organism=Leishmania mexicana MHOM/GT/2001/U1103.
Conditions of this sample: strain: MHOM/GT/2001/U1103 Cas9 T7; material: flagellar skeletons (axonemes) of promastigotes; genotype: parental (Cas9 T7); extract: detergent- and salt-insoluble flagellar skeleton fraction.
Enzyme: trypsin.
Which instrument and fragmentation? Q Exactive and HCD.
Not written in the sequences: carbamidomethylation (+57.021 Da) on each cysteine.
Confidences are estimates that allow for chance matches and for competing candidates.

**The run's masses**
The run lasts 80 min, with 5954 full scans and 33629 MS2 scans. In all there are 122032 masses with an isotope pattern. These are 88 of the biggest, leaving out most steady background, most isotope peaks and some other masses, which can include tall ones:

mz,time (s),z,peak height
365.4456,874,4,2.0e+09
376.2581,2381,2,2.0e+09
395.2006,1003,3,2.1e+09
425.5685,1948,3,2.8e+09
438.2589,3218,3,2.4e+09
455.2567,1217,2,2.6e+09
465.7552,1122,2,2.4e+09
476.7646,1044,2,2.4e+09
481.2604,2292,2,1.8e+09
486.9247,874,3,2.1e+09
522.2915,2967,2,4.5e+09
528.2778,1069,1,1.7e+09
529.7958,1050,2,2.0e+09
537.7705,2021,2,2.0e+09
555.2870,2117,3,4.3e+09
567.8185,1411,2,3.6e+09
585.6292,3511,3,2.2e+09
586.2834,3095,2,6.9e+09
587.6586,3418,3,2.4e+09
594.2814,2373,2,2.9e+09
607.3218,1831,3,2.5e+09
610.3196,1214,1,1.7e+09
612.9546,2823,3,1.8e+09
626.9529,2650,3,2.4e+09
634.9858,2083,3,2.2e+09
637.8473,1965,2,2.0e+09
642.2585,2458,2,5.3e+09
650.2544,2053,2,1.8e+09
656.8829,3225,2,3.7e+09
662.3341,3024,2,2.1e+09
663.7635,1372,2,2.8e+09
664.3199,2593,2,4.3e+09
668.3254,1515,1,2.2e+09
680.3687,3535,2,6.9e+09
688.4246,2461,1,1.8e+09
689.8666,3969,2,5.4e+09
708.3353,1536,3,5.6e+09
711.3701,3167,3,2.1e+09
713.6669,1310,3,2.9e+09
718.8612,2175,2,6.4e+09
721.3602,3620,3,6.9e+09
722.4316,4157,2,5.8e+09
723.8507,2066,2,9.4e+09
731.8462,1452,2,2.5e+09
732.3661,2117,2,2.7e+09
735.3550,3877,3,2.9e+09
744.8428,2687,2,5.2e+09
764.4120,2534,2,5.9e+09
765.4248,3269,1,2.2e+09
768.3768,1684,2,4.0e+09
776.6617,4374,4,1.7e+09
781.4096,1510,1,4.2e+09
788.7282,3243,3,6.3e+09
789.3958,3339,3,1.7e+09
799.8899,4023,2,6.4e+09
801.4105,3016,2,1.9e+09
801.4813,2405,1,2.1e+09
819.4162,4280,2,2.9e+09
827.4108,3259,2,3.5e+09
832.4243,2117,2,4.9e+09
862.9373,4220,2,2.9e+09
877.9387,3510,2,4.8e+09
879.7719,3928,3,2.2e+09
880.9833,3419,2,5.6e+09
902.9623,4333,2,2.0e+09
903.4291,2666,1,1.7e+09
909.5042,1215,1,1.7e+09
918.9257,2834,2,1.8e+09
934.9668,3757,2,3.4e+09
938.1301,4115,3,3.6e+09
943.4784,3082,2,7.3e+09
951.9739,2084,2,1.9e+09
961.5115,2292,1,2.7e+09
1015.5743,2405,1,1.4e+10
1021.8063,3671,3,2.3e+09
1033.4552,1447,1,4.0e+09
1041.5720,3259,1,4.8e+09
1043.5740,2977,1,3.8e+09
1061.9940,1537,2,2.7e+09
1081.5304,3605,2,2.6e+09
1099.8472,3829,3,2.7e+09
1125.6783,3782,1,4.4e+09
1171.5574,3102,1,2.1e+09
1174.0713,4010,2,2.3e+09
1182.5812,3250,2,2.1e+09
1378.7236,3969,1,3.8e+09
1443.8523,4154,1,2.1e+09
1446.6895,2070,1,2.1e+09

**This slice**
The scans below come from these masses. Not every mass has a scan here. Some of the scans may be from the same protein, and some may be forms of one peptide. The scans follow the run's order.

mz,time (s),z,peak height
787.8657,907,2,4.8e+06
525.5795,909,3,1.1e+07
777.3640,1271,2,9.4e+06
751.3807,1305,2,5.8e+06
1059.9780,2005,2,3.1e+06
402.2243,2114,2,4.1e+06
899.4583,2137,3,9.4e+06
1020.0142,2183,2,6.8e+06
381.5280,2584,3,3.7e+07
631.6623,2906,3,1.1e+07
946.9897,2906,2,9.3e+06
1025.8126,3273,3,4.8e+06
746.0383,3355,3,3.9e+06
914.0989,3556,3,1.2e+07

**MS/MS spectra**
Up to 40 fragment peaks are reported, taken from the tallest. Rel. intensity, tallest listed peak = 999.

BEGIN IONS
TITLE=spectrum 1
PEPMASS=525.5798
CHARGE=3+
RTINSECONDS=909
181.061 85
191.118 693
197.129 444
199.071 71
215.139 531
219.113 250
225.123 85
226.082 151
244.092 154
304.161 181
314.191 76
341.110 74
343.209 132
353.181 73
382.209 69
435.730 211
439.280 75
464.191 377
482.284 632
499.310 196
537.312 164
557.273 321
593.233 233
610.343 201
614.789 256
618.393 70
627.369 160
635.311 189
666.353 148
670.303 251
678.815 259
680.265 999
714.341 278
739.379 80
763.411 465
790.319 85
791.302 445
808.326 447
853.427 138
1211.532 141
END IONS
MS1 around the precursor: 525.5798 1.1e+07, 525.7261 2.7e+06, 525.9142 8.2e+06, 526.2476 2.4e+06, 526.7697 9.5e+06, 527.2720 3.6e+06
Marked peaks: 499.310: y4 | 627.369: y5 | 314.191: y5²⁺ | 435.730: y7²⁺ | 557.273: y9²⁺ | 614.789: y10²⁺ | 678.815: y11²⁺ | 714.341: y12²⁺ | 219.113: b2 | 482.284: y4-NH3 | 610.343: y5-NH3 | 739.379: y6-NH3 | 853.427: y7-NH3 | 1211.532: y10-NH3 | 670.303: y11-NH3²⁺ | 191.118: a2 | 244.092: internal QD
Ranked matches:
1. FAQDNENEQPARR | confident

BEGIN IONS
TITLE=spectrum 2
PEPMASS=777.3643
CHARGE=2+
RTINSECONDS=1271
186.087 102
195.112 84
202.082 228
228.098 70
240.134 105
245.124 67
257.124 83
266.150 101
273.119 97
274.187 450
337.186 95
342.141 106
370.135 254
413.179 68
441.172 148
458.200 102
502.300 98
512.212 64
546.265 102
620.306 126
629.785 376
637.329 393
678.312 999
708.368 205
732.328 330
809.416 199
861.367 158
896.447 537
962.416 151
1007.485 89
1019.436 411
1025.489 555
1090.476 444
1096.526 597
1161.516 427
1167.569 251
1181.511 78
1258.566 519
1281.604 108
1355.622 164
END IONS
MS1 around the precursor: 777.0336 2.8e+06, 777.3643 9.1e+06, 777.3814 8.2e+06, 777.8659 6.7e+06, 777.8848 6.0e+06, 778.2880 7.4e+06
Marked peaks: 637.329: y5 | 708.368: y6 | 809.416: y7 | 896.447: y8 | 1025.489: y9 | 1096.526: y10 | 1167.569: y11 | 1281.604: y12 | 202.082: b3 | 273.119: b4 | 458.200: b6 | 620.306: y5-NH3 | 1007.485: y9-H2O | 370.135: b5-NH3 | 441.172: b6-NH3 | 512.212: b7-NH3 | 245.124: a4 | 186.087: internal AN | 257.124: internal ANA
Ranked matches:
1. SGGANAAESTAPTYTR | confident
Probable co-eluting peptide: VVPPAAGTEGEQQDR (2+, m/z 777.38): 546.265: y4 | 732.328: y6 | 861.367: y7 | 962.416: y8 | 1019.436: y9 | 1090.476: y10 | 1161.516: y11 | 1258.566: y12 | 1355.622: y13

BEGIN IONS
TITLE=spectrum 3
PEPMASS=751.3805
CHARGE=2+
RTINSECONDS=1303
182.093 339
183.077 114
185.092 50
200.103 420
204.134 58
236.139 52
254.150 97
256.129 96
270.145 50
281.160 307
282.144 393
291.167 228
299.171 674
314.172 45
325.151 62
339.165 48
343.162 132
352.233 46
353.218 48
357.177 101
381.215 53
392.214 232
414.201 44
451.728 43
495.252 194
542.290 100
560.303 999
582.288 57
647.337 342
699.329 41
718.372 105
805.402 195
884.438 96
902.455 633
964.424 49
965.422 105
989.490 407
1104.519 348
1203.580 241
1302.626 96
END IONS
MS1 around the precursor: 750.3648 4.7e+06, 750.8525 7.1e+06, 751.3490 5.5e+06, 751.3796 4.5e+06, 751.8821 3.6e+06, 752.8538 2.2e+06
Marked peaks: 204.134: y2 | 291.167: y3 | 392.214: y4 | 560.303: y6 | 647.337: y7 | 718.372: y8 | 805.402: y9 | 902.455: y10 | 451.728: y10²⁺ | 989.490: y11 | 495.252: y11²⁺ | 1104.519: y12 | 1203.580: y13 | 200.103: b2 | 299.171: b3 | 542.290: y6-H2O | 884.438: y10-H2O | 182.093: b2-H2O | 183.077: b2-NH3 | 281.160: b3-H2O | 282.144: b3-NH3 | 381.215: b4-NH3 | 582.288: b6-H2O | 185.092: internal SP | 256.129: internal PSA | 270.145: internal PAT | 314.172: internal VVD | 343.162: internal SPSA | 357.177: internal SPAT | 414.201: internal PATSG
Ranked matches:
1. QAVVDSPSASPATSGK | confident

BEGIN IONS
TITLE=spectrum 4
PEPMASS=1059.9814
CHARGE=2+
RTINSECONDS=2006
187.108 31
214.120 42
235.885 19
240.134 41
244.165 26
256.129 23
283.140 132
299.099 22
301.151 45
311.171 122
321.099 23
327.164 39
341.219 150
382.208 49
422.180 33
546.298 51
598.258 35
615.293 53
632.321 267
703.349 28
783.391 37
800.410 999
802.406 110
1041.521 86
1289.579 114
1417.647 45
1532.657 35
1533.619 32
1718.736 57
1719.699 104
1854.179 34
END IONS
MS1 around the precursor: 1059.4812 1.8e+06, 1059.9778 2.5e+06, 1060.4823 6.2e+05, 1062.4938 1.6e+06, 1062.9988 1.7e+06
Marked peaks: 422.180: y3 | 632.321: y5 | 703.349: y6 | 800.410: y7 | 1289.579: y12 | 1417.647: y14 | 1532.657: y15 | 1718.736: y17 | 214.120: b3 | 301.151: b4 | 615.293: y5-NH3 | 783.391: y7-NH3 | 283.140: b4-H2O | 382.208: b5-H2O | 187.108: internal SV
Ranked matches:
1. AAASVADDGASASEDPAPLCSR picked at isotope +1 | fairly confident

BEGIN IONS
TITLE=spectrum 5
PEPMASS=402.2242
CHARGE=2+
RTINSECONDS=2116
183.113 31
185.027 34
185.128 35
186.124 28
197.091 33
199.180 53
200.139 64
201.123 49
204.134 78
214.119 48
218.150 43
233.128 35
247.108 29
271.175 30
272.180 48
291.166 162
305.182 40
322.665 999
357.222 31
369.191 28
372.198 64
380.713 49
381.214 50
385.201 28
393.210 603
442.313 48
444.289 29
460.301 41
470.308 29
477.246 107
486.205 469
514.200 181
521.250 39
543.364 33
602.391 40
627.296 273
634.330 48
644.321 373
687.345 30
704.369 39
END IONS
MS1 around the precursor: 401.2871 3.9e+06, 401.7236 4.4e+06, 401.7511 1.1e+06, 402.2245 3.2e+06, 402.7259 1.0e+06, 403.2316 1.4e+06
Marked peaks: 204.134: y2 | 291.166: y3 | 477.246: y4 | 704.369: y6 | 214.119: b2 | 687.345: y6-NH3 | 197.091: b2-NH3 | 186.124: a2
Ranked matches:
1. VNIWSGK | fairly confident

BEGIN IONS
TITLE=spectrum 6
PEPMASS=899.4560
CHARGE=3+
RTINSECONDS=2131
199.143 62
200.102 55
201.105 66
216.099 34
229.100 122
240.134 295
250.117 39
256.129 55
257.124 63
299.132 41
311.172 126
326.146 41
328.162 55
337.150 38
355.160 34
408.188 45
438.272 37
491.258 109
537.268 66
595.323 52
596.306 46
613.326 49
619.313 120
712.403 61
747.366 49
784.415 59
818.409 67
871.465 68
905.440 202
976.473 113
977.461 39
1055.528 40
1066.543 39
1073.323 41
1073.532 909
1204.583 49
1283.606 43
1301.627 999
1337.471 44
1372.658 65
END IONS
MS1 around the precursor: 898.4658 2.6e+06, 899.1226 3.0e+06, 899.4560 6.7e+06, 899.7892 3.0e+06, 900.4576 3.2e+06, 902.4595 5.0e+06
Marked peaks: 491.258: y5 | 619.313: y6 | 747.366: y7 | 818.409: y8 | 905.440: y9 | 976.473: y10 | 1073.532: y11 | 537.268: y11²⁺ | 1204.583: y12 | 1301.627: y13 | 1372.658: y14 | 199.143: b2 | 613.326: b6 | 712.403: b7 | 1055.528: y11-H2O | 1283.606: y13-H2O | 595.323: b6-H2O | 596.306: b6-NH3 | 1066.543: b11-H2O | 200.102: internal AQ | 201.105: internal PM-CO | 216.099: internal QS | 229.100: internal PM | 240.134: internal PAA | 256.129: internal PAS | 257.124: internal QQ | 311.172: internal PAAA | 328.162: internal AQQ
Ranked matches:
1. VVAQQSVSPSTPAAAPMPASAQQGSATR picked at isotope +1 | fairly confident

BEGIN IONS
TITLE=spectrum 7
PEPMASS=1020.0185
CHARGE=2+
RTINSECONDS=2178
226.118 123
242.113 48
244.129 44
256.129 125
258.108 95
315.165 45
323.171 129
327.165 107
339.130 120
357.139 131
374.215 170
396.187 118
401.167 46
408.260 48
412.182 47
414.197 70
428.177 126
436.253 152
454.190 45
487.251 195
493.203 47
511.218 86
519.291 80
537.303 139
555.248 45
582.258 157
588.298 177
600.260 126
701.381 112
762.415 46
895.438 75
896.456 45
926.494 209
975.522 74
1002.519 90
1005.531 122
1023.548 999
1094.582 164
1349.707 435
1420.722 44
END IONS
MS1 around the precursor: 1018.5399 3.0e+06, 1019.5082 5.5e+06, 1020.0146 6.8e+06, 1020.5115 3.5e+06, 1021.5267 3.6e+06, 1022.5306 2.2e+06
Marked peaks: 487.251: y5 | 588.298: y6 | 701.381: y7 | 926.494: y9 | 1023.548: y10 | 1094.582: y11 | 1349.707: y14 | 315.165: y3-H2O | 1005.531: y10-H2O | 357.139: b4-H2O | 428.177: b5-H2O | 600.260: b7-H2O | 226.118: internal PQ | 244.129: internal ATA | 256.129: internal APS | 323.171: internal PPQ | 327.165: internal AAPS | 436.253: internal PPQL | 537.303: internal PPQLT
Ranked matches:
1. ADSTATAAPSAAPPQLTGPEGK picked at isotope +1 | fairly confident

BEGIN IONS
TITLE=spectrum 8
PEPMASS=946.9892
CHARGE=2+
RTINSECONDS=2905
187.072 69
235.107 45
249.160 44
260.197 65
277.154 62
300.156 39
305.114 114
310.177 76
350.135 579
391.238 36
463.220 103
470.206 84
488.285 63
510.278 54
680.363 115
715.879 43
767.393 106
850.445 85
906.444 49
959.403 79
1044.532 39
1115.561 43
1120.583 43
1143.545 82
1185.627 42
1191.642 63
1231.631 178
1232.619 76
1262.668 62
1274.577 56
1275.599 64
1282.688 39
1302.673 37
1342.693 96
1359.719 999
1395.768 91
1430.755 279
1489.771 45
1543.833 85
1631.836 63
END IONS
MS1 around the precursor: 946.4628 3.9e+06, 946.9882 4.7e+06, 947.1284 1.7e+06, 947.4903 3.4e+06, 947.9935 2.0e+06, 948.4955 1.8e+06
Marked peaks: 310.177: y2 | 470.206: y3 | 850.445: y7 | 1120.583: y9 | 1191.642: y10 | 1262.668: y11 | 1359.719: y12 | 680.363: y12²⁺ | 1430.755: y13 | 715.879: y13²⁺ | 1543.833: y14 | 187.072: b2 | 350.135: b3 | 463.220: b4 | 1342.693: y12-NH3 | 235.107: internal AY | 249.160: internal YL-CO | 277.154: internal YL | 510.278: internal PAANR
Ranked matches:
1. DAYLAPAANRPGILCYK | confident

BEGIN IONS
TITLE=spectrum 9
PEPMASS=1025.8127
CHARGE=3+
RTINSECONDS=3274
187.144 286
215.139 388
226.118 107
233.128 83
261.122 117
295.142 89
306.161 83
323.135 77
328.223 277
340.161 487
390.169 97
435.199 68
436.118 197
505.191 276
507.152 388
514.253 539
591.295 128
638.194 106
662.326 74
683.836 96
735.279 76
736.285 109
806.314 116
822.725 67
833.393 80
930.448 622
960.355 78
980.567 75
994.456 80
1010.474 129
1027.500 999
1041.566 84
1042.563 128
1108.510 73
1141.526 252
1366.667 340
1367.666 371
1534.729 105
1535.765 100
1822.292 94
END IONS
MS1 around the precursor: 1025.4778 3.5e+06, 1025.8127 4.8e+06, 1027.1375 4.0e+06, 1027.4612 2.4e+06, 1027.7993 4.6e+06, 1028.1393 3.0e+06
Marked peaks: 306.161: y2 | 435.199: y3 | 591.295: y5 | 662.326: y6 | 833.393: y8 | 930.448: y9 | 1027.500: y10 | 514.253: y10²⁺ | 1141.526: y11 | 1366.667: y14 | 683.836: y14²⁺ | 1534.729: y16 | 215.139: b2 | 328.223: b3 | 1010.474: y10-NH3 | 187.144: a2 | 226.118: internal APG | 233.128: internal YP-CO | 261.122: internal YP | 340.161: internal PGAN | 390.169: internal PYE | 505.191: internal PYED | 735.279: internal PYEDTE | 736.285: internal PYEDTE isotope | 1367.666: y14 isotope
Ranked matches:
1. TLIYPYEDTEAGDAPAPGANPPGNAGVEMR picked at isotope +2 | fairly confident

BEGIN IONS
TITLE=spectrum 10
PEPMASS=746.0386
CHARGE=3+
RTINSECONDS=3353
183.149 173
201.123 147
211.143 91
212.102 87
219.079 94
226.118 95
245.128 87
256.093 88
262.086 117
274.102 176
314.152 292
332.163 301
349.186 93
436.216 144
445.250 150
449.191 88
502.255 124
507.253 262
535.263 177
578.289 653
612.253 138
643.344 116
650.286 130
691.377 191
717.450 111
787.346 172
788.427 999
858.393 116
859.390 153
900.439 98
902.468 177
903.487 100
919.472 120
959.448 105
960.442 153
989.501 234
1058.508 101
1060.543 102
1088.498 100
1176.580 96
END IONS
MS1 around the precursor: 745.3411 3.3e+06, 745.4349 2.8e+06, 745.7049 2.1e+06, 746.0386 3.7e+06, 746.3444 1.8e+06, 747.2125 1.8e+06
Marked peaks: 349.186: y3 | 436.216: y4 | 507.253: y5 | 578.289: y6 | 691.377: y7 | 788.427: y8 | 902.468: y9 | 989.501: y10 | 1060.543: y11 | 201.123: b2 | 332.163: b3 | 445.250: b4 | 245.128: y2-NH3 | 787.346: y17-NH3²⁺ | 314.152: b3-H2O | 900.439: b9-H2O | 183.149: internal PI-CO | 211.143: internal PI | 212.102: internal NP | 219.079: internal SM | 256.093: internal SDA-H2O | 274.102: internal SDA
Ranked matches:
1. ISMLLSDASGEAASNPIAASSSR picked at isotope +1 | confident

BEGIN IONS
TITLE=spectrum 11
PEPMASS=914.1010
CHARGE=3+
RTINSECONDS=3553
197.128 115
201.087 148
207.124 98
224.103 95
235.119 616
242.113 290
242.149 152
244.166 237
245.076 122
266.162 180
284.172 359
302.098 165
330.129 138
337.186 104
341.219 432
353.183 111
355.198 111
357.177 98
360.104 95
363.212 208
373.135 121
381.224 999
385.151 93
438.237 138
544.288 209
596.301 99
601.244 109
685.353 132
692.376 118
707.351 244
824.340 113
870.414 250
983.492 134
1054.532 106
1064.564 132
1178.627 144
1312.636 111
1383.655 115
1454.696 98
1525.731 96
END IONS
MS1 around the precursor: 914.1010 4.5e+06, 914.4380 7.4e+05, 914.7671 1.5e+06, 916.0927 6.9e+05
Marked peaks: 284.172: y2 | 381.224: y3 | 544.288: y4 | 707.351: y5 | 870.414: y6 | 983.492: y7 | 1054.532: y8 | 1383.655: y11 | 1454.696: y12 | 1525.731: y13 | 242.149: b3 | 357.177: b4 | 601.244: b6 | 266.162: y2-H2O | 363.212: y3-H2O | 824.340: b9-H2O | 201.087: internal AE | 207.124: internal PH-CO | 224.103: internal PGS-H2O | 235.119: internal PH | 242.113: internal PGS | 245.076: internal DE | 302.098: internal ADD | 330.129: internal AEE | 355.198: internal PGSL | 360.104: internal DDE | 373.135: internal AADD
Ranked matches:
1. VAADDEPGSLTSAAAAEEALYYYPHK picked at isotope +1 | confident

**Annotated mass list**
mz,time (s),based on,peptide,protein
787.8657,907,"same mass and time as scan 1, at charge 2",FAQDNENEQPARR,Chorein N-terminal domain-containing protein (E9AQN7)
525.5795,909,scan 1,FAQDNENEQPARR,Chorein N-terminal domain-containing protein (E9AQN7)
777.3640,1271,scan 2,SGGANAAESTAPTYTR,Chorein N-terminal domain-containing protein (E9AQN7)
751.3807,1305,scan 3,QAVVDSPSASPATSGK,Chorein N-terminal domain-containing protein (E9AQN7)
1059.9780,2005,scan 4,AAASVADDGASASEDPAPLCSR picked at isotope +1,Chorein N-terminal domain-containing protein (E9AQN7)
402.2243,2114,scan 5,VNIWSGK,Chorein N-terminal domain-containing protein (E9AQN7)
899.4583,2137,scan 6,VVAQQSVSPSTPAAAPMPASAQQGSATR picked at isotope +1,Chorein N-terminal domain-containing protein (E9AQN7)
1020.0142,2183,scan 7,ADSTATAAPSAAPPQLTGPEGK picked at isotope +1,Chorein N-terminal domain-containing protein (E9AQN7)
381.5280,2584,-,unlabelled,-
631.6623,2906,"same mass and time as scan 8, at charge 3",DAYLAPAANRPGILCYK,Chorein N-terminal domain-containing protein (E9AQN7)
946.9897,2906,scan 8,DAYLAPAANRPGILCYK,Chorein N-terminal domain-containing protein (E9AQN7)
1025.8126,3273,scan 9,TLIYPYEDTEAGDAPAPGANPPGNAGVEMR picked at isotope +2,Chorein N-terminal domain-containing protein (E9AQN7)
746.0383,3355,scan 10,ISMLLSDASGEAASNPIAASSSR picked at isotope +1,Chorein N-terminal domain-containing protein (E9AQN7)
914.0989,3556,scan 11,VAADDEPGSLTSAAAAEEALYYYPHK picked at isotope +1,Chorein N-terminal domain-containing protein (E9AQN7)

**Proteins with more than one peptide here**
- Scans 1, 2, 3, 4, 5, 6, 7, 8, 9, 10 and 11: 11 peptides of Chorein N-terminal domain-containing protein (LMXM_16_0780, E9AQN7). These scans cover residues 28-34, 918-943, 1307-1328, 1460-1475, 1826-1848, 2399-2426, 2721-2750, 2778-2793, 2903-2924, 3530-3542 and 3647-3663 of its 5658 residues.